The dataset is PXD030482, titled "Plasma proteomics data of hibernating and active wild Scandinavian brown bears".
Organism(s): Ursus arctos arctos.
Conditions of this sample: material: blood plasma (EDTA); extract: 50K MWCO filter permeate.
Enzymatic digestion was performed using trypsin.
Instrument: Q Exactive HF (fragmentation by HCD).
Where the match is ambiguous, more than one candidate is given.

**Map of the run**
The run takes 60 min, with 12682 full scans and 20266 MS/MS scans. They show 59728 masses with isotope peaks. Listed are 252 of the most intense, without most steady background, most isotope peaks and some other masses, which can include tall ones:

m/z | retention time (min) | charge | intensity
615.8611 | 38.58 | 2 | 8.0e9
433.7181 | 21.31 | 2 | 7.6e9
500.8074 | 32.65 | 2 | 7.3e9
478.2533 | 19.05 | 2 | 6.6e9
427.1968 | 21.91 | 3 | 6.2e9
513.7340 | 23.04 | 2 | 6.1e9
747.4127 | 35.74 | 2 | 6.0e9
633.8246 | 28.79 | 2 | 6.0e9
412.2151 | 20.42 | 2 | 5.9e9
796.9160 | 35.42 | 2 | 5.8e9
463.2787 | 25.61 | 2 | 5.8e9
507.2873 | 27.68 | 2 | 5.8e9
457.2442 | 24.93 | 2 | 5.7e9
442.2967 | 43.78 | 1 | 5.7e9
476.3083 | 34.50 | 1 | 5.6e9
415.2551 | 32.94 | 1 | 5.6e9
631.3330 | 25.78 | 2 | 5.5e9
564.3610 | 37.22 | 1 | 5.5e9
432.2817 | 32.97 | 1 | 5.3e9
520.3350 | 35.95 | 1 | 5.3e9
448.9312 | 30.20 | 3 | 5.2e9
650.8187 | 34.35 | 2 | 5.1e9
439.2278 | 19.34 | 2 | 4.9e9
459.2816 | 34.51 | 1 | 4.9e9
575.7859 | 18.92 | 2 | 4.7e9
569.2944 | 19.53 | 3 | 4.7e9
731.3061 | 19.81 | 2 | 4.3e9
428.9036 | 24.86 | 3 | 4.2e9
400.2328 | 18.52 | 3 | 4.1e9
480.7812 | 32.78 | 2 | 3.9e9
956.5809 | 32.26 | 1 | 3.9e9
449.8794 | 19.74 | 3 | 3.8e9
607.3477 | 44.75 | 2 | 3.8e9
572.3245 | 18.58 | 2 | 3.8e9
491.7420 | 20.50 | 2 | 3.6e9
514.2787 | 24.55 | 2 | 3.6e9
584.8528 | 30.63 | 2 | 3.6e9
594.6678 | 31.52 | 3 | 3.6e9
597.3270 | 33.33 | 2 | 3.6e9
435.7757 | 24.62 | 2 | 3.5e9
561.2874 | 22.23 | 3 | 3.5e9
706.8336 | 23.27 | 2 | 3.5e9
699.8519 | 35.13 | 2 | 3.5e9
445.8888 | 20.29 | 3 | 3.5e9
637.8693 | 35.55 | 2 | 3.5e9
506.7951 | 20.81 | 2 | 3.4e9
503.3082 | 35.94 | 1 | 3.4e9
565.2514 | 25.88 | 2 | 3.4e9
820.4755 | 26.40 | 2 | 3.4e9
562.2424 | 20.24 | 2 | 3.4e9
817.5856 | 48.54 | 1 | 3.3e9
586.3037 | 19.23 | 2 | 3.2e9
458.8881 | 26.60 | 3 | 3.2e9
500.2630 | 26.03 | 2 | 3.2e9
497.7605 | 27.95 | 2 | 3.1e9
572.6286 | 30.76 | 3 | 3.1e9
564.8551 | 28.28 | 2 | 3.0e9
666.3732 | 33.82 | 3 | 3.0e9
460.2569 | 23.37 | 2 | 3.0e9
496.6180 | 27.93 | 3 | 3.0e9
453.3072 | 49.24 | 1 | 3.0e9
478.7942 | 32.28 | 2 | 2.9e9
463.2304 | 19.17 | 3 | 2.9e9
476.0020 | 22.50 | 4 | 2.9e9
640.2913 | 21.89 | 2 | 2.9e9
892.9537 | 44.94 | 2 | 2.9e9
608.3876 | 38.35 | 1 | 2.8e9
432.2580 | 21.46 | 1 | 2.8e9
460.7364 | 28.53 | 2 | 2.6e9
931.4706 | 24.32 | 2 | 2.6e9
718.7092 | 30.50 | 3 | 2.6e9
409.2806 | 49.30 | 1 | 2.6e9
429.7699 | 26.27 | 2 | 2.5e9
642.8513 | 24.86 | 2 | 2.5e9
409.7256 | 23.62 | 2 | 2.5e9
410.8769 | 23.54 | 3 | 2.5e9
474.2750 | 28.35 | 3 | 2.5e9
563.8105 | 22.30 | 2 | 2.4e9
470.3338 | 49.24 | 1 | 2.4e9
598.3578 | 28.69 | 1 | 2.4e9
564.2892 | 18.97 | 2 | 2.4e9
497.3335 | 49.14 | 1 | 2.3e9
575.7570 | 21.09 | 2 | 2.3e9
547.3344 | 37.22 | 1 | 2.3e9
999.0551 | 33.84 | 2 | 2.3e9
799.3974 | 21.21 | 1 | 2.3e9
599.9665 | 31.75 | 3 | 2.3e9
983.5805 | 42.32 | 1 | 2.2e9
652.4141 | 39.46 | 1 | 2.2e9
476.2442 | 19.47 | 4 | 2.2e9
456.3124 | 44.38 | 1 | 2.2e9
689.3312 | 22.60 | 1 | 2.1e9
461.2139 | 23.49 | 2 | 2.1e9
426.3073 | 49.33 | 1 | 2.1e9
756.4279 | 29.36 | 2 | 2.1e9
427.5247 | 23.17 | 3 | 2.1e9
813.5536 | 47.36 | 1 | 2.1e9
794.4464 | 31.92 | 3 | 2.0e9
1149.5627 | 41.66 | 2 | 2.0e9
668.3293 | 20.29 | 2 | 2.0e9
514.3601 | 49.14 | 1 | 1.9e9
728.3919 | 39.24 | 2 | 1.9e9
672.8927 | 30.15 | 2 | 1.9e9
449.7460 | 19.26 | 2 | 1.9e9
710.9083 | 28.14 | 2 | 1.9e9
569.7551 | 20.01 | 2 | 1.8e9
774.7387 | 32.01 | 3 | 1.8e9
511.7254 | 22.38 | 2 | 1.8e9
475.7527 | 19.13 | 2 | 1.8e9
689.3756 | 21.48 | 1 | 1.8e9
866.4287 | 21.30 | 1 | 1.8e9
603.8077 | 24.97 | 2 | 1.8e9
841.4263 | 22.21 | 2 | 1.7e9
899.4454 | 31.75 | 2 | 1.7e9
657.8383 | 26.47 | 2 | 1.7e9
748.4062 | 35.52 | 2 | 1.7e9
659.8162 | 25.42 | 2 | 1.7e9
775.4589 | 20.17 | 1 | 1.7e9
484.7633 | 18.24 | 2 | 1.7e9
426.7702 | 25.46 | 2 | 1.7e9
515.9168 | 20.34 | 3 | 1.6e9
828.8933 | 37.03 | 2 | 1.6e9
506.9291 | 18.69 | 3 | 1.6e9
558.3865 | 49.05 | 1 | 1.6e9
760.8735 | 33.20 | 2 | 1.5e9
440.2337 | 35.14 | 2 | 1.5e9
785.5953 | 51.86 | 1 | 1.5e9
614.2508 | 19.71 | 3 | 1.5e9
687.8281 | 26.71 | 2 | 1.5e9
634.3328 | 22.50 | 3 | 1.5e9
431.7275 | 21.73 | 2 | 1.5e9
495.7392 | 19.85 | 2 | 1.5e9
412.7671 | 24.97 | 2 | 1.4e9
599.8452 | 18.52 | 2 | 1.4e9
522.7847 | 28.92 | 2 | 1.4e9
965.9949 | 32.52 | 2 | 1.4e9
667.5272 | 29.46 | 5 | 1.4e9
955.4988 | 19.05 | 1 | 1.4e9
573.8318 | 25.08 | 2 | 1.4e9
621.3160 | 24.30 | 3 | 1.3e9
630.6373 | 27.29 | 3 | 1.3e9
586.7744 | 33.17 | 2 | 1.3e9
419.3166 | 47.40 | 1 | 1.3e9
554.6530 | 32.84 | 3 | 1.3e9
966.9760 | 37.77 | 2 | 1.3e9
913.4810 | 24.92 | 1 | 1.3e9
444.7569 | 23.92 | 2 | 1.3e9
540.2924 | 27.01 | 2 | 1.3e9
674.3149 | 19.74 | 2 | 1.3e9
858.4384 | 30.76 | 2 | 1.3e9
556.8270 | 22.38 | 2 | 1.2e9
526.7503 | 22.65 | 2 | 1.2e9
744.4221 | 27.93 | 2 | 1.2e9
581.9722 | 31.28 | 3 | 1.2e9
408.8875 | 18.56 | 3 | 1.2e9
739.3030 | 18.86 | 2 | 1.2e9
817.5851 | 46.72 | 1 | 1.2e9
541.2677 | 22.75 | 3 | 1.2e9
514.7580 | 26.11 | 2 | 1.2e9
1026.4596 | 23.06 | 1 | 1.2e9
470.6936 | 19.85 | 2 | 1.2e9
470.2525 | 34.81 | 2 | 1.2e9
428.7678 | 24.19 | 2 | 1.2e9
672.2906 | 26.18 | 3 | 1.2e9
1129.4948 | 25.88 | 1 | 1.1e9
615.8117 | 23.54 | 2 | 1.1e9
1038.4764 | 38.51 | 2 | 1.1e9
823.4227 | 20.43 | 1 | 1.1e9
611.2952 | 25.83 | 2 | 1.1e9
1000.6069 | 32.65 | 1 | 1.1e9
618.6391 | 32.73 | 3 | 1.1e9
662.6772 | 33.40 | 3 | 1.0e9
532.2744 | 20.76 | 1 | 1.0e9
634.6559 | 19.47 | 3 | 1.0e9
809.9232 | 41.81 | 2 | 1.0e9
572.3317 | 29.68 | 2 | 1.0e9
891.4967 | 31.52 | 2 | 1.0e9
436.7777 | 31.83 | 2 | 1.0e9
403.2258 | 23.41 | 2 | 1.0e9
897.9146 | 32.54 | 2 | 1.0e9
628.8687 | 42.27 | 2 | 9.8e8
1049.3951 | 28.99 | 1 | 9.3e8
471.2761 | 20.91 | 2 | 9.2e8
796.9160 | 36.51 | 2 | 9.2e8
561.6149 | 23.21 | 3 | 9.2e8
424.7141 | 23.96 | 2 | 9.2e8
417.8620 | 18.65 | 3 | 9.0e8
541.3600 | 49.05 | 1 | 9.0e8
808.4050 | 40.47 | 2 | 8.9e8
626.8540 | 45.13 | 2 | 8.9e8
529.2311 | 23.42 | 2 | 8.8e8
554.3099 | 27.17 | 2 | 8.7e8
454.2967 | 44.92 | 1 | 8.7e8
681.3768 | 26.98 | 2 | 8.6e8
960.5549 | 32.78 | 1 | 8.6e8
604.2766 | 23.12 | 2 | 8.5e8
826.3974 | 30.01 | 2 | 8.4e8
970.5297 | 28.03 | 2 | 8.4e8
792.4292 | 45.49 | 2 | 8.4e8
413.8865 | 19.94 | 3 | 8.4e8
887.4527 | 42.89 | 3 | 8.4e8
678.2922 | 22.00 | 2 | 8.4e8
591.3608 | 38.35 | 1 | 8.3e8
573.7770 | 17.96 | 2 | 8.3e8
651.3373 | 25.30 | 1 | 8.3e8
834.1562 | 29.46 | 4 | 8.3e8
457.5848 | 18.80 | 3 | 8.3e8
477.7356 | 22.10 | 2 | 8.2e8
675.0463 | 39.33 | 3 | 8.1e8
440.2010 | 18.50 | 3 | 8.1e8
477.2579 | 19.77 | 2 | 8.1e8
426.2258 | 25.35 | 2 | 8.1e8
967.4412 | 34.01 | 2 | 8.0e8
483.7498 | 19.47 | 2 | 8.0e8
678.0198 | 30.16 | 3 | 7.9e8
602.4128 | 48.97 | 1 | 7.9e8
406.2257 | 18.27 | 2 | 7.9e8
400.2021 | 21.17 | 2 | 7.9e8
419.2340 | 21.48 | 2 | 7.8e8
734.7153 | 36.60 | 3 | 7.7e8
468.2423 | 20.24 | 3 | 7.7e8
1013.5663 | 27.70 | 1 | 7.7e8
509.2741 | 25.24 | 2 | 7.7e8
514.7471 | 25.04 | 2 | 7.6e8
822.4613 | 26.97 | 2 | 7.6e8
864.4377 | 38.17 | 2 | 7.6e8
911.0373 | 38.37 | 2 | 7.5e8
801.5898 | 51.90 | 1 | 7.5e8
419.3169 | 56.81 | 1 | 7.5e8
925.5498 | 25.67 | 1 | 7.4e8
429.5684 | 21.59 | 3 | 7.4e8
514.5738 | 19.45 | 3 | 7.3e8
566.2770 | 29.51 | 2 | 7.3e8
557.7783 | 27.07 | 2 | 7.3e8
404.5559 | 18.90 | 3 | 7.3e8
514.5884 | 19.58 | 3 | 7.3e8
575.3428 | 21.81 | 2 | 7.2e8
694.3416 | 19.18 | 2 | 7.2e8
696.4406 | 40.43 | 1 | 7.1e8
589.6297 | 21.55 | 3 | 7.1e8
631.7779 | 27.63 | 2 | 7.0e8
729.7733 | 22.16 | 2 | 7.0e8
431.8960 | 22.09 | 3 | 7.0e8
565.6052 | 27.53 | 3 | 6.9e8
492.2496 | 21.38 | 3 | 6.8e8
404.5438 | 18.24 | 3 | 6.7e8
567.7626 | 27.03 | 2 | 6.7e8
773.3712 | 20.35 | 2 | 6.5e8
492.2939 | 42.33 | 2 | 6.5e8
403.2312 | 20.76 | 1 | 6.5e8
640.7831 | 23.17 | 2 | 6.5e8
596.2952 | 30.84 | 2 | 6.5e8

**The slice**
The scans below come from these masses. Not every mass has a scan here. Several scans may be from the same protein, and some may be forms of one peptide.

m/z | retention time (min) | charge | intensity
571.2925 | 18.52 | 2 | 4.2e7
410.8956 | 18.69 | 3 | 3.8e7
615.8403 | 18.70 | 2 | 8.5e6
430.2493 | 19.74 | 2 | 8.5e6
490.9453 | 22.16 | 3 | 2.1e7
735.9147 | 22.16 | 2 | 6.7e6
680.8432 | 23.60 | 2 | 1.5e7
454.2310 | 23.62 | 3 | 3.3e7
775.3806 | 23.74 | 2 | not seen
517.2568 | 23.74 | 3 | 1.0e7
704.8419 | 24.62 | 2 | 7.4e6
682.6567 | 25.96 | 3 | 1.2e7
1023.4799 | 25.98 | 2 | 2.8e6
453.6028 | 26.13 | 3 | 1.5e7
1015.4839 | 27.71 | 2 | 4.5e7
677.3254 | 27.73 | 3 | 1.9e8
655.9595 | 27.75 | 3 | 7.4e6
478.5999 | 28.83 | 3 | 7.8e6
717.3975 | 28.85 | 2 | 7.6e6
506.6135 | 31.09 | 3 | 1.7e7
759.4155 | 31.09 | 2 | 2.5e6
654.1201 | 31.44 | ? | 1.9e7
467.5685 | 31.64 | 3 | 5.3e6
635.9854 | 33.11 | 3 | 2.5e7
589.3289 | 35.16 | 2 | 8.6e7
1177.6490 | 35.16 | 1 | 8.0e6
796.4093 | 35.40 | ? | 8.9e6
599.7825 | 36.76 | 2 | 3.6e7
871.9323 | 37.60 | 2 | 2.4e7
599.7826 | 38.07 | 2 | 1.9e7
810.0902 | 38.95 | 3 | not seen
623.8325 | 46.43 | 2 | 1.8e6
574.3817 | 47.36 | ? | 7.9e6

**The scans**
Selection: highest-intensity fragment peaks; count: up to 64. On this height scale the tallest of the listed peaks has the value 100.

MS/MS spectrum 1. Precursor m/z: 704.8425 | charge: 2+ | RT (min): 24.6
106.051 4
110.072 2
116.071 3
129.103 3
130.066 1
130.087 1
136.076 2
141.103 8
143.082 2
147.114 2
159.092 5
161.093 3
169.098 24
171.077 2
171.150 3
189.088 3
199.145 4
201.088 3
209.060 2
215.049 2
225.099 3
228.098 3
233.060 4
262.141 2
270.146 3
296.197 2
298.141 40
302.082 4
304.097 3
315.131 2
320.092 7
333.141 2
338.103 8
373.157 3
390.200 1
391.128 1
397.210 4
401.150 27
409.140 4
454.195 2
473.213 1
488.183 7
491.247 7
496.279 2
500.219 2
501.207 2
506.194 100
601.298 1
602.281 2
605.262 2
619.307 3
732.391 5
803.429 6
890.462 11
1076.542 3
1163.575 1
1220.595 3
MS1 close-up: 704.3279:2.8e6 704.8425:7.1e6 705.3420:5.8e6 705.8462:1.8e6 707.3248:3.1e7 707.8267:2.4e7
Best match: STGSWSALQTQDK (confidence 0.99)
Source protein: Complement factor B (CFB, A0A452SH51, Ursus americanus)
Interpreted peaks: y1 at 147.114, y2 at 262.141, y3 at 390.200, y4 at 491.247, y5 at 619.307, y6 at 732.391, y7 at 803.429, y8 at 890.462, y9 at 1076.542, y10 at 1163.575, y11 at 1220.595, b2 at 189.088, b4 at 333.141, y1-H2O at 129.103, y1-NH3 at 130.087, y5-H2O at 601.298, y5-NH3 at 602.281, b2-H2O at 171.077, b3-H2O at 228.098, b4-H2O at 315.131, b5-H2O at 501.207, a2 at 161.093, imm W at 159.092

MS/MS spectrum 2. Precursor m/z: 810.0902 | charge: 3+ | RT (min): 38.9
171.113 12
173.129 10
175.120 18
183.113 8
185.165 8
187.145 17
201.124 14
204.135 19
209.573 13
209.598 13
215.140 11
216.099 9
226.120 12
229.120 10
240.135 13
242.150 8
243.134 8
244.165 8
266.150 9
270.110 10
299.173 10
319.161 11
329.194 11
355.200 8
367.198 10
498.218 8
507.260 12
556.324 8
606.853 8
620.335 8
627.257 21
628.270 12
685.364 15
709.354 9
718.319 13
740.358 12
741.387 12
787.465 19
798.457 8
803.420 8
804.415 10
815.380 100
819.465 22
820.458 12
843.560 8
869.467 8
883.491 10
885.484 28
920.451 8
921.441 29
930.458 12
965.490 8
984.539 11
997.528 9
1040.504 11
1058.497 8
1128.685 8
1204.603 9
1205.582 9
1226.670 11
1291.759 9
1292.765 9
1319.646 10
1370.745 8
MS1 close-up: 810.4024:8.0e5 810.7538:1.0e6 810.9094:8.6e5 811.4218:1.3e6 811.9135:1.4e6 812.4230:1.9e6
Best match: KQELEIQQILFHPDYNIN[Deamidated]GK (confidence 0.90)
Source protein: Complement factor B (CFB, A0A452SH51, Ursus americanus)
Interpreted peaks: y2 at 204.135, y3 at 319.161, y6 at 709.354, y8 at 921.441, y9 at 1058.497, y10 at 1205.582, y16^2 at 965.490, b7 at 869.467, b8 at 997.528, b11 at 1370.745, b2-NH3 at 240.135, prec-NH3^3 at 804.415

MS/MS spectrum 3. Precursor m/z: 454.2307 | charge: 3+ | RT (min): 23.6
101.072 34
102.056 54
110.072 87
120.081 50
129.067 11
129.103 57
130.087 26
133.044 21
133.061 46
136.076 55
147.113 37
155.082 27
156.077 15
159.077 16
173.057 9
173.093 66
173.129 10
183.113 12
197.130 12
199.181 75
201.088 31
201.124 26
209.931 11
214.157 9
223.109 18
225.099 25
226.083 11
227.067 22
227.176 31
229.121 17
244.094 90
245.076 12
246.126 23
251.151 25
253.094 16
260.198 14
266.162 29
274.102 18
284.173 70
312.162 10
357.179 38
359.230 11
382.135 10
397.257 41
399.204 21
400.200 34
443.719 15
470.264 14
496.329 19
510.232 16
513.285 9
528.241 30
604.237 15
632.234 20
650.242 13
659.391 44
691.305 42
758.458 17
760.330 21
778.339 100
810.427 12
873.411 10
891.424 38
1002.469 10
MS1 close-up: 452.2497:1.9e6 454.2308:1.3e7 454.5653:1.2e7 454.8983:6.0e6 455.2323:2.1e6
Best match: ILDQISYEDHK (confidence 0.99)
Source protein: Complement factor B (CFB, A0A452SH51, Ursus americanus)
Interpreted peaks: y1 at 147.113, y2 at 284.173, y3 at 399.204, y4 at 528.241, y5 at 691.305, y6 at 778.339, y7 at 891.424, b2 at 227.176, b4 at 470.264, y1-H2O at 129.103, y1-NH3 at 130.087, y2-H2O at 266.162, y4-H2O at 510.232, y6-H2O at 760.330, y7-H2O at 873.411, a2 at 199.181, internal LDQ at 357.179, internal EDH at 382.135, imm Q at 101.072, imm E at 102.056, imm H at 110.072, imm Y at 136.076

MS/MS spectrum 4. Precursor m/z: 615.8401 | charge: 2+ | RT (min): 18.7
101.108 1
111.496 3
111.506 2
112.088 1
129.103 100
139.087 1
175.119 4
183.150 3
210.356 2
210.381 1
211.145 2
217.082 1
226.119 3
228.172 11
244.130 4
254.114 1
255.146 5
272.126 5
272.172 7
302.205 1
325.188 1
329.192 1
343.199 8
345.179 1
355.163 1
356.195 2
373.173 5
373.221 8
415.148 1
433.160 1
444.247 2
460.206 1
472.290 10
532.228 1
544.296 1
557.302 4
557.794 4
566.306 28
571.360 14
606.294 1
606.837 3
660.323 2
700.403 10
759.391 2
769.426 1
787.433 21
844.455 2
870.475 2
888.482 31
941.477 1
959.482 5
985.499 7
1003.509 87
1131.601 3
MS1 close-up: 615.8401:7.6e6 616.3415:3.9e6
Best match: VKDTSEVVTPR (confidence 0.99)
Source protein: Complement factor B (CFB, A0A452SH51, Ursus americanus)
Interpreted peaks: y1 at 175.119, y2 at 272.172, y3 at 373.221, y4 at 472.290, y5 at 571.360, y6 at 700.403, y7 at 787.433, y8 at 888.482, y9 at 1003.509, y10 at 1131.601, y10^2 at 566.306, b2 at 228.172, b3 at 343.199, b4 at 444.247, b6 at 660.323, b7 at 759.391, y2-NH3 at 255.146, y3-NH3 at 356.195, y7-H2O at 769.426, y8-H2O at 870.475, y9-H2O at 985.499, y10-H2O^2 at 557.302, y10-NH3^2 at 557.794, b2-NH3 at 211.145, b3-H2O at 325.188, prec-H2O^2 at 606.837, internal DT at 217.082, internal KD at 244.130, internal KDT at 345.179, internal DTSE at 433.160, imm K at 101.108, imm R-NH3 at 112.088

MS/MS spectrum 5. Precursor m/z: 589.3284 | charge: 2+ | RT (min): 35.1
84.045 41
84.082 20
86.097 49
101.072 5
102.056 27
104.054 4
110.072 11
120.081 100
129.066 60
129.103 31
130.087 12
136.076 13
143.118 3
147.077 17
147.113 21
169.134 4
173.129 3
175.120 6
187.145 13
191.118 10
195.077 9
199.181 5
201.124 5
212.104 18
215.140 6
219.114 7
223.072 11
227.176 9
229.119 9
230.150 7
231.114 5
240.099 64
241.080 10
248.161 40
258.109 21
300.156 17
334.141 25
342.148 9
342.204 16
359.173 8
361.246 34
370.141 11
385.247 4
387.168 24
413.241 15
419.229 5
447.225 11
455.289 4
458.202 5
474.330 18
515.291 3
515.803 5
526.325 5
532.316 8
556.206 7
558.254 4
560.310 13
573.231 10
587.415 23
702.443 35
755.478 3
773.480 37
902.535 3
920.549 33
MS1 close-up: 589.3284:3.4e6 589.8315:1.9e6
Best match: EQFADLLLTK (confidence 0.99)
Source protein: Alpha-1-acid glycoprotein (LOC103680130, A0A384DLK6, Ursus maritimus)
Interpreted peaks: y1 at 147.113, y2 at 248.161, y3 at 361.246, y4 at 474.330, y5 at 587.415, y6 at 702.443, y7 at 773.480, y8 at 920.549, b2 at 258.109, y1-H2O at 129.103, y1-NH3 at 130.087, y2-H2O at 230.150, y8-H2O at 902.535, y9-H2O^2 at 515.803, b2-H2O at 240.099, b2-NH3 at 241.080, b3-H2O at 387.168, b4-H2O at 458.202, b5-H2O at 573.231, a1 at 102.056, internal LT-CO at 187.145, internal FA-CO at 191.118, internal LL-CO at 199.181, internal DL-CO at 201.124, internal LT at 215.140, internal FA at 219.114, internal LL at 227.176, internal DL at 229.119, internal ADL at 300.156, internal FAD at 334.141, internal DLL at 342.204, internal ADLL at 413.241, internal FADL at 447.225, internal DLLL at 455.289, imm E-H2O at 84.045, imm K-NH3 at 84.082, imm L/I at 86.097, imm Q at 101.072, imm F at 120.081

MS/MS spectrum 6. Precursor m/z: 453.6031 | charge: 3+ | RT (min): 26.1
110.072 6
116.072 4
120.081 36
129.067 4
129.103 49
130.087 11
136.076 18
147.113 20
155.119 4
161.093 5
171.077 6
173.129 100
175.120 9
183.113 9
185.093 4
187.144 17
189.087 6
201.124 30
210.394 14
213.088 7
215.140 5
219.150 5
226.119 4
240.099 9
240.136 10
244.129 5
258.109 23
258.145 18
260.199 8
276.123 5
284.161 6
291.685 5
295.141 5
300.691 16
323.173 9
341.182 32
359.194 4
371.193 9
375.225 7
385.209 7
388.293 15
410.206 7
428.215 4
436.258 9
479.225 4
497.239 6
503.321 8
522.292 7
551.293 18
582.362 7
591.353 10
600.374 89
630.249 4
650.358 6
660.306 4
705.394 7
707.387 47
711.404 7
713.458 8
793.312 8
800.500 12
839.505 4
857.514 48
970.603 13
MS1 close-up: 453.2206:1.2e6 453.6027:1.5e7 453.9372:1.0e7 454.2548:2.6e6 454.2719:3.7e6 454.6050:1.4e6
Best match: ISSTLGSIPDKLK (confidence 0.99)
Source protein: Apolipoprotein C-I (APOC1, P0DPH6, Ursus maritimus)
Interpreted peaks: y1 at 147.113, y2 at 260.199, y3 at 388.293, y4 at 503.321, y5 at 600.374, y5^2 at 300.691, y6 at 713.458, y8 at 857.514, y9 at 970.603, b2 at 201.124, y1-H2O at 129.103, y1-NH3 at 130.087, y5-H2O at 582.362, y5-H2O^2 at 291.685, y8-H2O at 839.505, b2-H2O at 183.113, b4-H2O at 371.193, a2 at 173.129, internal ST-CO at 161.093, internal ST-H2O at 171.077, internal PD-CO at 185.093, internal TL-CO at 187.144, internal ST at 189.087, internal PD at 213.088, internal TL at 215.140, internal LGS-H2O at 240.136, internal DK at 244.129, internal SST-H2O at 258.109, internal LGS at 258.145, internal SST at 276.123, internal PDK at 341.182, internal STLG at 359.194

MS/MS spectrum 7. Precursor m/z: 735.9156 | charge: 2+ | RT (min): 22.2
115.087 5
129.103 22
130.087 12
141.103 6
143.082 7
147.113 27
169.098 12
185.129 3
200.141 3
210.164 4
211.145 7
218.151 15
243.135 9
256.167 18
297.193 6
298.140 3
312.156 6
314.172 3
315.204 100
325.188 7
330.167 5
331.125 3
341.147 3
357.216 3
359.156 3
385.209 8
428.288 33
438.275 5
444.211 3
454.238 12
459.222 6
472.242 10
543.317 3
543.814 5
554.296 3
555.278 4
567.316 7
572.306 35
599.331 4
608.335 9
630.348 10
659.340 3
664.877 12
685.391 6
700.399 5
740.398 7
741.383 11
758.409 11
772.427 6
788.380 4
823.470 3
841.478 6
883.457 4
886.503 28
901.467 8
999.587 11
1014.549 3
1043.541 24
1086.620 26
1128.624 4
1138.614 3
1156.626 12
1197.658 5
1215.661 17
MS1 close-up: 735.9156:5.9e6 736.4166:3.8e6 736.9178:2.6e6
Best match: AAIESIKQSDIPAK (confidence 0.99)
Source protein: Apolipoprotein C-I (APOC1, P0DPH6, Ursus maritimus)
Interpreted peaks: y1 at 147.113, y2 at 218.151, y3 at 315.204, y4 at 428.288, y5 at 543.317, y6 at 630.348, y7 at 758.409, y8 at 886.503, y9 at 999.587, y10 at 1086.620, y10^2 at 543.814, y11 at 1215.661, y11^2 at 608.335, y12^2 at 664.877, y13^2 at 700.399, b2 at 143.082, b3 at 256.167, b4 at 385.209, b5 at 472.242, b7^2 at 357.216, b8 at 841.478, b10 at 1043.541, b11 at 1156.626, y1-H2O at 129.103, y1-NH3 at 130.087, y2-H2O at 200.141, y3-H2O at 297.193, y7-H2O at 740.398, y7-NH3 at 741.383, y11-H2O at 1197.658, y11-H2O^2 at 599.331, b6-H2O at 567.316, b8-H2O at 823.470, b11-H2O at 1138.614, a2 at 115.087, a11 at 1128.624, internal PA-CO at 141.103, internal PA at 169.098, internal AI at 185.129, internal IP at 211.145, internal IE at 243.135, internal IES-H2O at 312.156, internal AIE at 314.172, internal IES at 330.167, internal QSD at 331.125, internal QSDI at 444.211, internal KQSD at 459.222

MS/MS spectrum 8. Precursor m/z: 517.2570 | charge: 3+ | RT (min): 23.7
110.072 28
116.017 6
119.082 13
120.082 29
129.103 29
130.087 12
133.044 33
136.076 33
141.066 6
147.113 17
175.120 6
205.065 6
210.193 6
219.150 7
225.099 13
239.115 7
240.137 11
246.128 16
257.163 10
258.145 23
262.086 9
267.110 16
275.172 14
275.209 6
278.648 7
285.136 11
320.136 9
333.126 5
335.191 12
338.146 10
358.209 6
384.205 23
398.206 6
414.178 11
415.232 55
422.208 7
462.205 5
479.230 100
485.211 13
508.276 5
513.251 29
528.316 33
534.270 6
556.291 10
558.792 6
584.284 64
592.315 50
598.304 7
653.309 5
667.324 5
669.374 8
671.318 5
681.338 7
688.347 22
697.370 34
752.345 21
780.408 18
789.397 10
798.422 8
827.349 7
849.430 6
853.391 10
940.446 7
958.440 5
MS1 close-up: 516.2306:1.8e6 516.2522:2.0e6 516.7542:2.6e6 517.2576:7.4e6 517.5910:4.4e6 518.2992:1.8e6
Best match: VFHEAITC[Carbamidomethyl]IGM[Oxidation]QK (confidence 0.99)
Source protein: Alpha-1-acid glycoprotein (LOC103680130, A0A384DLK6, Ursus maritimus)
Interpreted peaks: y1 at 147.113, y2 at 275.172, y3 at 422.208, y4 at 479.230, y5 at 592.315, y6 at 752.345, y7 at 853.391, b3 at 384.205, b4 at 513.251, b5 at 584.284, b6 at 697.370, b7 at 798.422, b8 at 958.440, y1-H2O at 129.103, y1-NH3 at 130.087, y2-H2O at 257.163, y2-NH3 at 258.145, y3-CH4SO at 358.209, y4-CH4SO at 415.232, y4-NH3 at 462.205, y5-CH4SO at 528.316, y6-CH4SO at 688.347, y7-CH4SO at 789.397, b7-H2O at 780.408, b8-H2O at 940.446, a2 at 219.150, a5 at 556.291, a6 at 669.374, internal GM[Oxidation] at 205.065, internal HE-CO at 239.115, internal TC[Carbamidomethyl] at 262.086, internal HE at 267.110, internal FH at 285.136, internal HEA-H2O at 320.136, internal GM[Oxidation]Q at 333.126, internal HEA at 338.146, internal FHE at 414.178, imm H at 110.072, imm F at 120.082, imm C(cam) at 133.044

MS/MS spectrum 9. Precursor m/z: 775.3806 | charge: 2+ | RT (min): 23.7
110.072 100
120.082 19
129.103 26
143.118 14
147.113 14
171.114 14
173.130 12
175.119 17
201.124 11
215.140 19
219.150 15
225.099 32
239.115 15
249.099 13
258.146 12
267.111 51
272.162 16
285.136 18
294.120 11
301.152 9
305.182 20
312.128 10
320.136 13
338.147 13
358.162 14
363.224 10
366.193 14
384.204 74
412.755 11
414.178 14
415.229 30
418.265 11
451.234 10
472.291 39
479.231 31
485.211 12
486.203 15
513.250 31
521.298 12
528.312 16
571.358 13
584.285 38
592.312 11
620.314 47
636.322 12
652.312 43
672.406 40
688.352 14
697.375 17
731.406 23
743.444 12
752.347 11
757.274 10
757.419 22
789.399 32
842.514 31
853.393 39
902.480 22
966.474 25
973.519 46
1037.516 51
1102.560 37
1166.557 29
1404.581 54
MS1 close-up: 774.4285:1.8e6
Same neutral mass as scan 8, in a different charge state and at about the same time. Recurring here: scan 8's b4, b5, b6, y1, y4, y5, y6 and y7.
Best match: VFHEAITC[Carbamidomethyl]IGM[Oxidation]QK (confidence 0.99)
Source protein: Alpha-1-acid glycoprotein (LOC103680130, A0A384DLK6, Ursus maritimus)
Interpreted peaks: y1 at 147.113, y4 at 479.231, y5 at 592.312, y6 at 752.347, y7 at 853.393, y8 at 966.474, y9 at 1037.516, y10 at 1166.557, y11^2 at 652.312, b3 at 384.204, b4 at 513.250, b5 at 584.285, b6 at 697.375, y1-H2O at 129.103, y2-NH3 at 258.146, y4-CH4SO at 415.229, y5-CH4SO at 528.312, y6-CH4SO at 688.352, y7-CH4SO at 789.399, y8-CH4SO at 902.480, y9-CH4SO at 973.519, y10-CH4SO at 1102.560, y11-CH4SO^2 at 620.314, b3-H2O at 366.193, a2 at 219.150, internal HEA-H2O at 320.136, internal HEA at 338.147, internal FHE at 414.178, internal HEAI at 451.234, imm H at 110.072, imm F at 120.082

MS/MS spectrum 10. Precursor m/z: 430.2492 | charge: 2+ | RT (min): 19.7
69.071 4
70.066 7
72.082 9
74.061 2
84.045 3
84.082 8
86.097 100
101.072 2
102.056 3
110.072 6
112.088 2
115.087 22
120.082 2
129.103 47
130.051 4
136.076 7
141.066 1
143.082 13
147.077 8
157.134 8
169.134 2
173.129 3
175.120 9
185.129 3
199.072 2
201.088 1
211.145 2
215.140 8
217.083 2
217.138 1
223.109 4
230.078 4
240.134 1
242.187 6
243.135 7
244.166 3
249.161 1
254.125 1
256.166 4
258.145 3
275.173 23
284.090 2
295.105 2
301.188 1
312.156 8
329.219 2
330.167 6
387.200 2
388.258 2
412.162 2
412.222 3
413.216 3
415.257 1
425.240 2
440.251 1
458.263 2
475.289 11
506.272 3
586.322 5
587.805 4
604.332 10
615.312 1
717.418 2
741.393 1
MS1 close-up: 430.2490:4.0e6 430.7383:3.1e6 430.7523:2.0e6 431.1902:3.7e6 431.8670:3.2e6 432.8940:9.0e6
Relative to scan 7, the neutral mass is about 611.33 Da lighter. The peaks in common include scan 7's b2 and b3. Shifted by that mass: that scan's y7 to 147.077 (y1 here), y8 to 275.173 (y2 here), y9 to 388.258 (y3 here), y10 to 475.289 (y4 here), y11 to 604.332 (y5 here).
Best match: AAIESIKQ (confidence 0.99)
Source protein: Apolipoprotein C-I (APOC1, P0DPH6, Ursus maritimus)
Interpreted peaks: y1 at 147.077, y2 at 275.173, y3 at 388.258, y4 at 475.289, y5 at 604.332, y6 at 717.418, b2 at 143.082, b3 at 256.166, y1-NH3 at 130.051, y2-NH3 at 258.145, y4-NH3 at 458.263, y5-H2O at 586.322, a2 at 115.087, internal AI-CO at 157.134, internal AI at 185.129, internal ES-H2O at 199.072, internal IE-CO at 215.140, internal ES at 217.083, internal IK at 242.187, internal IE at 243.135, internal IES-H2O at 312.156, internal SIK at 329.219, internal IES at 330.167, imm E-H2O at 84.045, imm K-NH3 at 84.082, imm L/I at 86.097, imm Q at 101.072, imm E at 102.056

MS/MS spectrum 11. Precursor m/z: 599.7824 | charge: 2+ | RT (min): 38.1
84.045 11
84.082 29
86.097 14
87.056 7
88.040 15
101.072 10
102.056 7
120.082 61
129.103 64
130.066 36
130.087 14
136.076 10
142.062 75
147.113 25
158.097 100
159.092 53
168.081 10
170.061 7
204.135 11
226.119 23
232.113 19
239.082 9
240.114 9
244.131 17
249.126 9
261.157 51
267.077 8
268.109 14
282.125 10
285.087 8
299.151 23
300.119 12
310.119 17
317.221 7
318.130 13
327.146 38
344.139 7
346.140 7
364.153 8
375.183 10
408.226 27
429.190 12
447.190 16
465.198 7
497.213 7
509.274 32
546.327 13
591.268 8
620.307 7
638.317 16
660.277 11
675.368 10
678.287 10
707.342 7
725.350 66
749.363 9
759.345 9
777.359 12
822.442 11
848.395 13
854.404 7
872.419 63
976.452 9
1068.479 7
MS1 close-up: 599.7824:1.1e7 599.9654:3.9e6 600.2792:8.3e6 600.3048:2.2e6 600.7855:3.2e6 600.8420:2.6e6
Best match: [Delta:H(2)C(2)]-NWFSETFNK (confidence 0.75)
Source protein: Apolipoprotein C-I (APOC1, P0DPH6, Ursus maritimus), if the peptide is right
Interpreted peaks: y1 at 147.113, y2 at 261.157, y3 at 408.226, y4 at 509.274, y5 at 638.317, y6 at 725.350, y7 at 872.419, b2 at 327.146, y1-H2O at 129.103, y1-NH3 at 130.087, y2-NH3 at 244.131, y5-H2O at 620.307, y6-H2O at 707.342, y7-H2O at 854.404, b2-NH3 at 310.119, a2 at 299.151, prec-NH3^2 at 591.268, internal TF at 249.126, internal SET-H2O at 300.119, internal SET at 318.130, internal FSE-H2O at 346.140, internal FSE at 364.153, internal FSET at 465.198, imm E-H2O at 84.045, imm K-NH3 at 84.082, imm N at 87.056, imm E at 102.056, imm F at 120.082, imm W at 159.092

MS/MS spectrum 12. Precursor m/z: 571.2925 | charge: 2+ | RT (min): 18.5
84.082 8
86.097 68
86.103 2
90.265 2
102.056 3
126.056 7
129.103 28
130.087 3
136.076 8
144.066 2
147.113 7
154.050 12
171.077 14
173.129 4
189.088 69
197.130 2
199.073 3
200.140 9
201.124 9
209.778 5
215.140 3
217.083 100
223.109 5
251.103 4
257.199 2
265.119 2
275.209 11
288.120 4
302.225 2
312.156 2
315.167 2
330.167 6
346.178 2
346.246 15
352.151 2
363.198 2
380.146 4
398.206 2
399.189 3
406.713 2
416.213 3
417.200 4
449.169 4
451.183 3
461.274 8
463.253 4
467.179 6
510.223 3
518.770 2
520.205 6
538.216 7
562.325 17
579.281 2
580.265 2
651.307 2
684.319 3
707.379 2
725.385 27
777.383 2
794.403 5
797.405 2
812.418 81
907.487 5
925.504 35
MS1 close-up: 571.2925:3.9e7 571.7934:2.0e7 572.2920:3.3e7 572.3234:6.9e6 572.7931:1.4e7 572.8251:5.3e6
Best match: SEISYTDAKK (confidence 0.99)
Source protein: Alpha-1-acid glycoprotein (LOC103680130, A0A384DLK6, Ursus maritimus)
Interpreted peaks: y1 at 147.113, y2 at 275.209, y3 at 346.246, y4 at 461.274, y5 at 562.325, y6 at 725.385, y6^2 at 363.198, y7 at 812.418, y7^2 at 406.713, y8 at 925.504, y8^2 at 463.253, b2 at 217.083, b3 at 330.167, b4 at 417.200, b5 at 580.265, y1-H2O at 129.103, y1-NH3 at 130.087, y2-H2O at 257.199, y6-H2O at 707.379, y7-H2O at 794.403, y8-H2O at 907.487, y9-H2O^2 at 518.770, b2-H2O at 199.073, b3-H2O at 312.156, b4-H2O at 399.189, a2 at 189.088, internal IS-CO at 173.129, internal AK at 200.140, internal IS at 201.124, internal SY-CO at 223.109, internal SY at 251.103, internal YT at 265.119, internal TDA at 288.120, internal DAK at 315.167, internal SYT at 352.151, internal YTD at 380.146, internal TDAK at 416.213, internal YTDA at 451.183, internal SYTD at 467.179, imm K-NH3 at 84.082, imm L/I at 86.097, imm E at 102.056, imm Y at 136.076

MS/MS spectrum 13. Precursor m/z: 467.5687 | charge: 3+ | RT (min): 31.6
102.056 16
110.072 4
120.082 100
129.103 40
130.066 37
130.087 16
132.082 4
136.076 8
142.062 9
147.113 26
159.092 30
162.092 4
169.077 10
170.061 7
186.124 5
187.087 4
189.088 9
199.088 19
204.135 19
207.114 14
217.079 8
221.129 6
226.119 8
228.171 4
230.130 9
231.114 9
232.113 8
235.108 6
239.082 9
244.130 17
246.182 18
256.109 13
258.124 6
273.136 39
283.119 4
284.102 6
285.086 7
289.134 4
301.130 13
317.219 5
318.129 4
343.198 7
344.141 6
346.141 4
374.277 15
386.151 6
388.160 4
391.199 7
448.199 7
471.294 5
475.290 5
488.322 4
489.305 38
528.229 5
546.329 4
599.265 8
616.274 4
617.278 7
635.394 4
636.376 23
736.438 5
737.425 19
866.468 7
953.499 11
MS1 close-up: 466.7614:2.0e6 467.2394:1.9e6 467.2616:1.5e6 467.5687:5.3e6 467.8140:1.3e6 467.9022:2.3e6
Best match: NWFSETFN[Deamidated]KVK (confidence 0.95)
Source protein: Apolipoprotein C-I (APOC1, P0DPH6, Ursus maritimus)
Interpreted peaks: y1 at 147.113, y2 at 246.182, y3 at 374.277, y4 at 489.305, y5 at 636.376, y6 at 737.425, y7 at 866.468, y8 at 953.499, b2 at 301.130, b3 at 448.199, y1-H2O at 129.103, y1-NH3 at 130.087, y2-H2O at 228.171, y4-H2O at 471.294, b2-H2O at 283.119, b2-NH3 at 284.102, a2 at 273.136, internal FS-CO at 207.114, internal FS at 235.108, internal N[Deamidated]K at 244.130, internal SET at 318.129, internal N[Deamidated]KV at 343.198, internal FN[Deamidated]K at 391.199, imm E at 102.056, imm F at 120.082, imm W at 159.092

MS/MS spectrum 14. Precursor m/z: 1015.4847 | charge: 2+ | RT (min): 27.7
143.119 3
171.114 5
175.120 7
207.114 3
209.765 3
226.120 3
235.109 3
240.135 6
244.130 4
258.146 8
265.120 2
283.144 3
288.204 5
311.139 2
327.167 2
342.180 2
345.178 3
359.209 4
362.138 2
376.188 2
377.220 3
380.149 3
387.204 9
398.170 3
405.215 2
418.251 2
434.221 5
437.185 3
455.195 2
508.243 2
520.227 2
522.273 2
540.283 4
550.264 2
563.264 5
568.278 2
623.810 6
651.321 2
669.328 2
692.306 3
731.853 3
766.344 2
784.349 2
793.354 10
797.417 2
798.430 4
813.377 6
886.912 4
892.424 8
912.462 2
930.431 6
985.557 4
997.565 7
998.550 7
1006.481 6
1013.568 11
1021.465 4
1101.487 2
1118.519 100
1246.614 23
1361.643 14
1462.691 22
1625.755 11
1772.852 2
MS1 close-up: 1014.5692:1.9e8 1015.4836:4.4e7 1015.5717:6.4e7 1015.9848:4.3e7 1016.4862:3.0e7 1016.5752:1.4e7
Best match: GLSFYTDKPEVTEEQMR (confidence 0.99)
Source protein: Alpha-1-acid glycoprotein (LOC103680130, A0A384DLK6, Ursus maritimus)
Interpreted peaks: y1 at 175.120, y3 at 434.221, y4 at 563.264, y5 at 692.306, y6 at 793.354, y7 at 892.424, y8 at 1021.465, y9 at 1118.519, y10 at 1246.614, y10^2 at 623.810, y11 at 1361.643, y12 at 1462.691, y12^2 at 731.853, y13 at 1625.755, y13^2 at 813.377, y14^2 at 886.912, y15^2 at 930.431, b2 at 171.114, b3 at 258.146, b4 at 405.215, b5 at 568.278, b6 at 669.328, b7 at 784.349, y9-NH3 at 1101.487, b3-H2O at 240.135, b4-H2O at 387.204, b5-H2O at 550.264, b6-H2O at 651.321, b7-H2O at 766.344, a2 at 143.119, a4 at 377.220, a5 at 540.283, prec-H2O^2 at 1006.481, internal SF-CO at 207.114, internal SF at 235.109, internal DK at 244.130, internal YT at 265.120, internal FY-CO at 283.144, internal FY at 311.139, internal TDK-H2O at 327.167, internal TDK at 345.178, internal YTD-H2O at 362.138, internal YTD at 380.149, internal SFY at 398.170, internal YTDK at 508.243

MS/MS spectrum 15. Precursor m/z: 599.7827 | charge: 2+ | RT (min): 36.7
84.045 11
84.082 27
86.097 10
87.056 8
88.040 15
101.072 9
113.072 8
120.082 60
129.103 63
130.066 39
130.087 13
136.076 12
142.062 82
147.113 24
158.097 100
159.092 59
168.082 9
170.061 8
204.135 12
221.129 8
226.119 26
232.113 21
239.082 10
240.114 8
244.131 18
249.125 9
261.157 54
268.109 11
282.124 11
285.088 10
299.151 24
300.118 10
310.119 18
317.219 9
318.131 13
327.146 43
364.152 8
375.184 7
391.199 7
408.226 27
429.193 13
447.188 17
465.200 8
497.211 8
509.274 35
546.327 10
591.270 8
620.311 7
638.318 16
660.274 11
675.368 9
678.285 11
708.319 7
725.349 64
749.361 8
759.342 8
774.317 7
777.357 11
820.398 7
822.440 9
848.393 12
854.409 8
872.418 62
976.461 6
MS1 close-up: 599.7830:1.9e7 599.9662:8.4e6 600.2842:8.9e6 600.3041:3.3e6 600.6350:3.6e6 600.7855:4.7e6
Best match: [Delta:H(2)C(2)]-NWFSETFNK (confidence 0.70)
Source protein: Apolipoprotein C-I (APOC1, P0DPH6, Ursus maritimus), if the peptide is right
Interpreted peaks: y1 at 147.113, y2 at 261.157, y3 at 408.226, y4 at 509.274, y5 at 638.318, y6 at 725.349, y7 at 872.418, b2 at 327.146, y1-H2O at 129.103, y1-NH3 at 130.087, y2-NH3 at 244.131, y3-NH3 at 391.199, y5-H2O at 620.311, y6-NH3 at 708.319, y7-H2O at 854.409, b2-NH3 at 310.119, b6-NH3 at 774.317, a1 at 113.072, a2 at 299.151, prec-NH3^2 at 591.270, internal TF-CO at 221.129, internal TF at 249.125, internal SET-H2O at 300.118, internal SET at 318.131, internal FSE at 364.152, internal FSET at 465.200, imm E-H2O at 84.045, imm K-NH3 at 84.082, imm N at 87.056, imm F at 120.082, imm W at 159.092

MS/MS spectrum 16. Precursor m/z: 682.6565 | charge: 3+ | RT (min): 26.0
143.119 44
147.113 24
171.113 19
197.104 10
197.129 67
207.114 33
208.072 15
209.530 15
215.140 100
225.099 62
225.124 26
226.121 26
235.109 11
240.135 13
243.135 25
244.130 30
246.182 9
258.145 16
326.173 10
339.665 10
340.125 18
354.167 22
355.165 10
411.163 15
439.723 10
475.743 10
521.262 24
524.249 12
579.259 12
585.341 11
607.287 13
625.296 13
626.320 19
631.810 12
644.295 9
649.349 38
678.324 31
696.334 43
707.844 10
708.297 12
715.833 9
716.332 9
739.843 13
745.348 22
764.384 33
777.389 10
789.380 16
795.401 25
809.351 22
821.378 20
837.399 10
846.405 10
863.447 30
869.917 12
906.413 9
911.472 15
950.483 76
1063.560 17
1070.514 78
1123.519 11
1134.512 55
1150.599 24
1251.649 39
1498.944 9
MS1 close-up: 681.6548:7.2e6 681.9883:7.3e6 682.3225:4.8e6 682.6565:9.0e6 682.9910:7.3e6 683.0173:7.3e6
Against scan 14, the neutral mass is about 15.99 Da heavier. The peaks in common include that scan's b2 and b3. Moved by the same mass, divided by the ion's charge: scan 14's y4 to 579.259, y5 to 708.297, y6 to 809.351, y9 to 1134.512, y10^2 to 631.810.
Best match: GLSFYTDKPEVTEEQM[Oxidation]R (confidence 0.99)
Source protein: Alpha-1-acid glycoprotein (LOC103680130, A0A384DLK6, Ursus maritimus)
Interpreted peaks: y4 at 579.259, y5 at 708.297, y6 at 809.351, y9 at 1134.512, y10^2 at 631.810, y12^2 at 739.843, y13^2 at 821.378, b2 at 171.113, b3 at 258.145, y6-CH4SO at 745.348, y9-CH4SO at 1070.514, y12-CH4SO^2 at 707.844, y13-CH4SO^2 at 789.380, b3-H2O at 240.135, a2 at 143.119

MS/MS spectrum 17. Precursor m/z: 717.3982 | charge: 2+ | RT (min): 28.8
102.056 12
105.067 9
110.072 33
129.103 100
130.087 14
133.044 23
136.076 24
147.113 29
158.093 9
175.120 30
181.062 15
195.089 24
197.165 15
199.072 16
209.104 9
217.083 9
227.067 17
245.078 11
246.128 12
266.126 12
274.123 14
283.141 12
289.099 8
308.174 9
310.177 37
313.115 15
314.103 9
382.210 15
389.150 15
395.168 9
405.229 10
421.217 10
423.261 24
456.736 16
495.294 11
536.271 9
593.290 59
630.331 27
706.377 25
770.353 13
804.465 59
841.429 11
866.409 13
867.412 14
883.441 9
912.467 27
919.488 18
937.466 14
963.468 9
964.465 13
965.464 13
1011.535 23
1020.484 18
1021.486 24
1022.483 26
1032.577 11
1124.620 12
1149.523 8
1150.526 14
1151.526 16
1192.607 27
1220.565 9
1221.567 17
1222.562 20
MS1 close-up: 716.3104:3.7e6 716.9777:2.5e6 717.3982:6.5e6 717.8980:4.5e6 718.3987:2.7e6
Best match: KIC[Carbamidomethyl]LDPNAVLYK (confidence 0.99)
Source protein: Chemokine interleukin-8-like domain-containing protein (A0A452QBK6, Ursus americanus)
Interpreted peaks: y1 at 147.113, y2 at 310.177, y3 at 423.261, y7 at 804.465, y8 at 919.488, y9 at 1032.577, y10 at 1192.607, b5 at 630.331, b7 at 841.429, b7^2 at 421.217, b8 at 912.467, b8^2 at 456.736, b9 at 1011.535, b10 at 1124.620, y1-H2O at 129.103, y1-NH3 at 130.087, internal PNA at 283.141, internal PNAV at 382.210, internal C[Carbamidomethyl]LD at 389.150, internal PNAVL at 495.294, imm C(cam) at 133.044, imm Y at 136.076
Probably co-isolated: EDSC[Carbamidomethyl]QLGHAEGPC[Carbamidomethyl]LGMVMR (3+, m/z 716.31): y1 at 175.120, b2 at 245.078, y3 at 405.229, y4 at 536.271, y5 at 593.290, y6 at 706.377, y7 at 866.409, y8 at 963.468, y9 at 1020.484, y10 at 1149.523, y11 at 1220.565

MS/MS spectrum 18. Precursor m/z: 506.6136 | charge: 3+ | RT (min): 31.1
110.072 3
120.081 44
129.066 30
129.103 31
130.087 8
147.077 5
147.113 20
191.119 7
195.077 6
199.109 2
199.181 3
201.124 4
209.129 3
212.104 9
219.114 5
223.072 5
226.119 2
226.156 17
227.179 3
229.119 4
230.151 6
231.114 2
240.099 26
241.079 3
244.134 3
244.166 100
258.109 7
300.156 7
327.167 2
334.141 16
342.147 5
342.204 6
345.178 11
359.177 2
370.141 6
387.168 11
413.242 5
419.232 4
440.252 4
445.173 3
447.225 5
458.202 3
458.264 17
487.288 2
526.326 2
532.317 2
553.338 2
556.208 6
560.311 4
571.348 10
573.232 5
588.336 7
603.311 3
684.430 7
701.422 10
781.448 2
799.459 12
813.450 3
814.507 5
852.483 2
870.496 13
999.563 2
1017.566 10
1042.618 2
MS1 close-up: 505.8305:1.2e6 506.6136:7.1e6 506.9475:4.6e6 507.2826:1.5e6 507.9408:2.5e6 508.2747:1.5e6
Compared with scan 5, this peptide measures about 340.18 Da heavier. The peaks in common include that scan's b2 and y1. Moved by the same mass: that scan's y2 to 588.336 (y5 here), y3 to 701.422 (y6 here), y4 to 814.507 (y7 here), y6 to 1042.618 (y9 here).
Best match: EQFADLLLTKDPK (confidence 0.99)
Source protein: Alpha-1-acid glycoprotein (LOC103680130, A0A384DLK6, Ursus maritimus)
Interpreted peaks: y1 at 147.113, y2 at 244.166, y4 at 487.288, y5 at 588.336, y6 at 701.422, y7 at 814.507, y9 at 1042.618, b2 at 258.109, y1-H2O at 129.103, y1-NH3 at 130.087, y2-H2O at 226.156, b2-H2O at 240.099, b3-H2O at 387.168, b4-H2O at 458.202, b5-H2O at 573.232, internal FA-CO at 191.119, internal DL-CO at 201.124, internal FA at 219.114, internal DL at 229.119, internal TK at 230.151, internal ADL at 300.156, internal TKD-H2O at 327.167, internal FAD at 334.141, internal DLL at 342.204, internal TKD at 345.178, internal ADLL at 413.242, internal FADL at 447.225, internal LTKD at 458.264, imm F at 120.081

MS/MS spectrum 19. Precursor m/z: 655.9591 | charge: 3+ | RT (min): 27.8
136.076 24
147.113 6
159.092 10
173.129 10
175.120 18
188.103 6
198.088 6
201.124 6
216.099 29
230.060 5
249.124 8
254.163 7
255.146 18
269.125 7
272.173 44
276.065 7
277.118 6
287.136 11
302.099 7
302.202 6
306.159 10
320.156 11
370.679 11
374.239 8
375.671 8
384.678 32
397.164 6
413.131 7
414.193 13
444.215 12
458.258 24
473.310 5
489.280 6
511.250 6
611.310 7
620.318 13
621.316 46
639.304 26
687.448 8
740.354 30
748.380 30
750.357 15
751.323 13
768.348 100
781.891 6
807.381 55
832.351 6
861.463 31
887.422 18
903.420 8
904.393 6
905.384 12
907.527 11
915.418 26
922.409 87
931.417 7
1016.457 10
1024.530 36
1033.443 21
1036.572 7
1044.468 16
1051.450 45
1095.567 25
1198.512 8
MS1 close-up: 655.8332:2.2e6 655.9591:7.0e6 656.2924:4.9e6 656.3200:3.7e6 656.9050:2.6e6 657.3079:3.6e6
Best match: C[Carbamidomethyl]PRPQEFEN[Deamidated]GEYWPR (confidence 0.99)
Source protein: Complement factor B (CFB, A0A452SH51, Ursus americanus)
Interpreted peaks: y1 at 175.120, y2 at 272.173, y4 at 621.316, y5 at 750.357, y6 at 807.381, y7 at 922.409, y8 at 1051.450, y9 at 1198.512, y14^2 at 903.420, b3 at 414.193, b4 at 511.250, b5 at 639.304, b5^2 at 320.156, b6 at 768.348, b6^2 at 384.678, b7 at 915.418, b8 at 1044.468, y2-H2O at 254.163, y2-NH3 at 255.146, y7-H2O at 904.393, y7-NH3 at 905.384, y8-H2O at 1033.443, b3-NH3 at 397.164, b6-NH3 at 751.323, b6-H2O^2 at 375.671, a5 at 611.310, a6 at 740.354, a7 at 887.422, internal EF-CO at 249.124, internal EF at 277.118, internal EN[Deamidated]G at 302.099, imm Y at 136.076, imm W at 159.092

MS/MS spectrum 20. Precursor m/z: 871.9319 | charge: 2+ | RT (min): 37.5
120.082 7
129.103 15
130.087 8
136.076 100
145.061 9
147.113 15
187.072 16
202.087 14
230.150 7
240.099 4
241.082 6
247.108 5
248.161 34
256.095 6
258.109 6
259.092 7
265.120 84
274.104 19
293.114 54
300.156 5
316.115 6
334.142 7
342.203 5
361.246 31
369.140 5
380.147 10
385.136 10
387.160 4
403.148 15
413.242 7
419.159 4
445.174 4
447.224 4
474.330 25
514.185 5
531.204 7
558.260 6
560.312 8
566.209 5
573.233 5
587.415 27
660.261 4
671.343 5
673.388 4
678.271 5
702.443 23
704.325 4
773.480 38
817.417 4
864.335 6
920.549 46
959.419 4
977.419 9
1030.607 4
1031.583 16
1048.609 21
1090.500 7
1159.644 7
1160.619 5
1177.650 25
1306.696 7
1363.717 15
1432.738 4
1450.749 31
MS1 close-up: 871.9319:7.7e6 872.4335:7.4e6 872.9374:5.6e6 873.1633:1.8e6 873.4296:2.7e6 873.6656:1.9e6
Compared with scan 5, the neutral mass is about 565.21 Da heavier. Shared peaks include that scan's y1, y2, y3, y4, y5, y6, y7 and y8.
Best match: YESGEEQFADLLLTK (confidence 0.99)
Source protein: a variant or close relative of Alpha-1-acid glycoprotein (LOC103680130, A0A384DLK6, Ursus maritimus)
Interpreted peaks: y1 at 147.113, y2 at 248.161, y3 at 361.246, y4 at 474.330, y5 at 587.415, y6 at 702.443, y7 at 773.480, y8 at 920.549, y9 at 1048.609, y10 at 1177.650, y11 at 1306.696, y12 at 1363.717, y13 at 1450.749, b2 at 293.114, b3 at 380.147, b5 at 566.209, y1-H2O at 129.103, y1-NH3 at 130.087, y2-H2O at 230.150, y9-H2O at 1030.607, y9-NH3 at 1031.583, y10-H2O at 1159.644, y10-NH3 at 1160.619, y13-H2O at 1432.738, b4-H2O at 419.159, a2 at 265.120, internal SG at 145.061, internal GE at 187.072, internal EQ-H2O at 240.099, internal EE-H2O at 241.082, internal ESG-H2O at 256.095, internal EQ at 258.109, internal EE at 259.092, internal ESG at 274.104, internal ADL at 300.156, internal GEE at 316.115, internal FAD at 334.142, internal DLL at 342.203, internal ESGE at 403.148, internal ADLL at 413.242, internal FADL at 447.224, imm F at 120.082, imm Y at 136.076

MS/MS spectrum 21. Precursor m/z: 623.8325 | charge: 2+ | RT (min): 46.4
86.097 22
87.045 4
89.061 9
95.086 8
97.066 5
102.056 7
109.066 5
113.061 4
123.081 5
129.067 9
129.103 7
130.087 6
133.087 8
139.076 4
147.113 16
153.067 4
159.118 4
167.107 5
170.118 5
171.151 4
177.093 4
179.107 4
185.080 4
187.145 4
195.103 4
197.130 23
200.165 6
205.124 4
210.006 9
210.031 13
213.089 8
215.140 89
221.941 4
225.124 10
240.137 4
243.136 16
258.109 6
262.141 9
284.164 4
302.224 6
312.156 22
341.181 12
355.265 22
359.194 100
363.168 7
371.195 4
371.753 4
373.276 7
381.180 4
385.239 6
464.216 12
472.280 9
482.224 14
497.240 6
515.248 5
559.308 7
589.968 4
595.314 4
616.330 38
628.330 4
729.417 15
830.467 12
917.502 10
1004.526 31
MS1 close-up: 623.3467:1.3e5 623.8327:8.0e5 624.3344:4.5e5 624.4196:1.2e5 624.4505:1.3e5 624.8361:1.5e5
Best match: EISSTLGSIPDK (confidence 0.99)
Source protein: Apolipoprotein C-I (APOC1, P0DPH6, Ursus maritimus)
Interpreted peaks: y1 at 147.113, y2 at 262.141, y3 at 359.194, y4 at 472.280, y5 at 559.308, y6 at 616.330, y7 at 729.417, y8 at 830.467, y9 at 917.502, y10 at 1004.526, b2 at 243.136, y1-H2O at 129.103, y1-NH3 at 130.087, y3-H2O at 341.181, b2-H2O at 225.124, b3-H2O at 312.156, a1 at 102.056, a2 at 215.140, internal PD at 213.089, imm L/I at 86.097

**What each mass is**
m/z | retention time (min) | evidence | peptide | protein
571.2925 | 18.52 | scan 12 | SEISYTDAKK | Alpha-1-acid glycoprotein (A0A384DLK6)
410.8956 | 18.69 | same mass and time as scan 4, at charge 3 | VKDTSEVVTPR | CFB
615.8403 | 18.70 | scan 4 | VKDTSEVVTPR | CFB
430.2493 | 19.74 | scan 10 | AAIESIKQ | APOC1
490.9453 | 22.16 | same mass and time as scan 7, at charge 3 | AAIESIKQSDIPAK | APOC1
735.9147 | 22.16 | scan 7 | AAIESIKQSDIPAK | APOC1
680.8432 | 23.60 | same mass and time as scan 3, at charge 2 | ILDQISYEDHK | CFB
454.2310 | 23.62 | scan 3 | ILDQISYEDHK | CFB
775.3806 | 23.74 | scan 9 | VFHEAITC[Carbamidomethyl]IGM[Oxidation]QK | Alpha-1-acid glycoprotein (A0A384DLK6)
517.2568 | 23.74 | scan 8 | VFHEAITC[Carbamidomethyl]IGM[Oxidation]QK | Alpha-1-acid glycoprotein (A0A384DLK6)
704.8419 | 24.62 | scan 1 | STGSWSALQTQDK | CFB
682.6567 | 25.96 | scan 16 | GLSFYTDKPEVTEEQM[Oxidation]R | Alpha-1-acid glycoprotein (A0A384DLK6)
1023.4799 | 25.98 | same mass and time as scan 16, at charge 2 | GLSFYTDKPEVTEEQM[Oxidation]R | Alpha-1-acid glycoprotein (A0A384DLK6)
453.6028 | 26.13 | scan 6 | ISSTLGSIPDKLK | APOC1
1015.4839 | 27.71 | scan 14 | GLSFYTDKPEVTEEQMR | Alpha-1-acid glycoprotein (A0A384DLK6)
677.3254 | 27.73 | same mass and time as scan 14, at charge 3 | GLSFYTDKPEVTEEQMR | Alpha-1-acid glycoprotein (A0A384DLK6)
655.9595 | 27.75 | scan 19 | C[Carbamidomethyl]PRPQEFEN[Deamidated]GEYWPR | CFB
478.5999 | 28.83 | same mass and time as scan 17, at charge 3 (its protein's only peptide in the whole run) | KIC[Carbamidomethyl]LDPNAVLYK | Chemokine interleukin-8-like domain-containing protein (A0A452QBK6) (rests on one peptide)
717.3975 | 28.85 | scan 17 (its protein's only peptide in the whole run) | KIC[Carbamidomethyl]LDPNAVLYK | Chemokine interleukin-8-like domain-containing protein (A0A452QBK6) (rests on one peptide)
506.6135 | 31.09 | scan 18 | EQFADLLLTKDPK | Alpha-1-acid glycoprotein (A0A384DLK6)
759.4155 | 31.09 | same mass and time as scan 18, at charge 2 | EQFADLLLTKDPK | Alpha-1-acid glycoprotein (A0A384DLK6)
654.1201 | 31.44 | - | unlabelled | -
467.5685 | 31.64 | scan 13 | NWFSETFN[Deamidated]KVK | APOC1
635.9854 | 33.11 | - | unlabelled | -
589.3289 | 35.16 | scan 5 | EQFADLLLTK | Alpha-1-acid glycoprotein (A0A384DLK6)
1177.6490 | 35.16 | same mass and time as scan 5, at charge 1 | EQFADLLLTK | Alpha-1-acid glycoprotein (A0A384DLK6)
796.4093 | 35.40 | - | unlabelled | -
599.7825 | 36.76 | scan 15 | [Delta:H(2)C(2)]-NWFSETFNK (uncertain) | APOC1, if the peptide is right
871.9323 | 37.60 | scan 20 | YESGEEQFADLLLTK | a variant or close relative of Alpha-1-acid glycoprotein (A0A384DLK6)
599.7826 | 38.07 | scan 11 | [Delta:H(2)C(2)]-NWFSETFNK (uncertain) | APOC1, if the peptide is right
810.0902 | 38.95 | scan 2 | KQELEIQQILFHPDYNIN[Deamidated]GK | CFB
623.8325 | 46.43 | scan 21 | EISSTLGSIPDK | APOC1
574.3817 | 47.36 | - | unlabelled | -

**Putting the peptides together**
- Scans 1, 2, 3, 4 and 19: 5 peptides of Complement factor B (CFB, A0A452SH51, Ursus americanus). These scans cover residues 78-90, 103-117, 338-348, 545-564 and 673-683 of its 768 residues.
- Scans 5, 8, 9, 12, 14, 16, 18 and 20: 6 peptides of Alpha-1-acid glycoprotein (LOC103680130, A0A384DLK6, Ursus maritimus) or of its close relatives.
- Scans 6, 7, 10, 13 and 21: 5 peptides of Apolipoprotein C-I (APOC1, P0DPH6, Ursus maritimus). These scans cover residues 29-42, 54-67 and 70-80 of its 88 residues. Scans 11 and 15 may belong here too.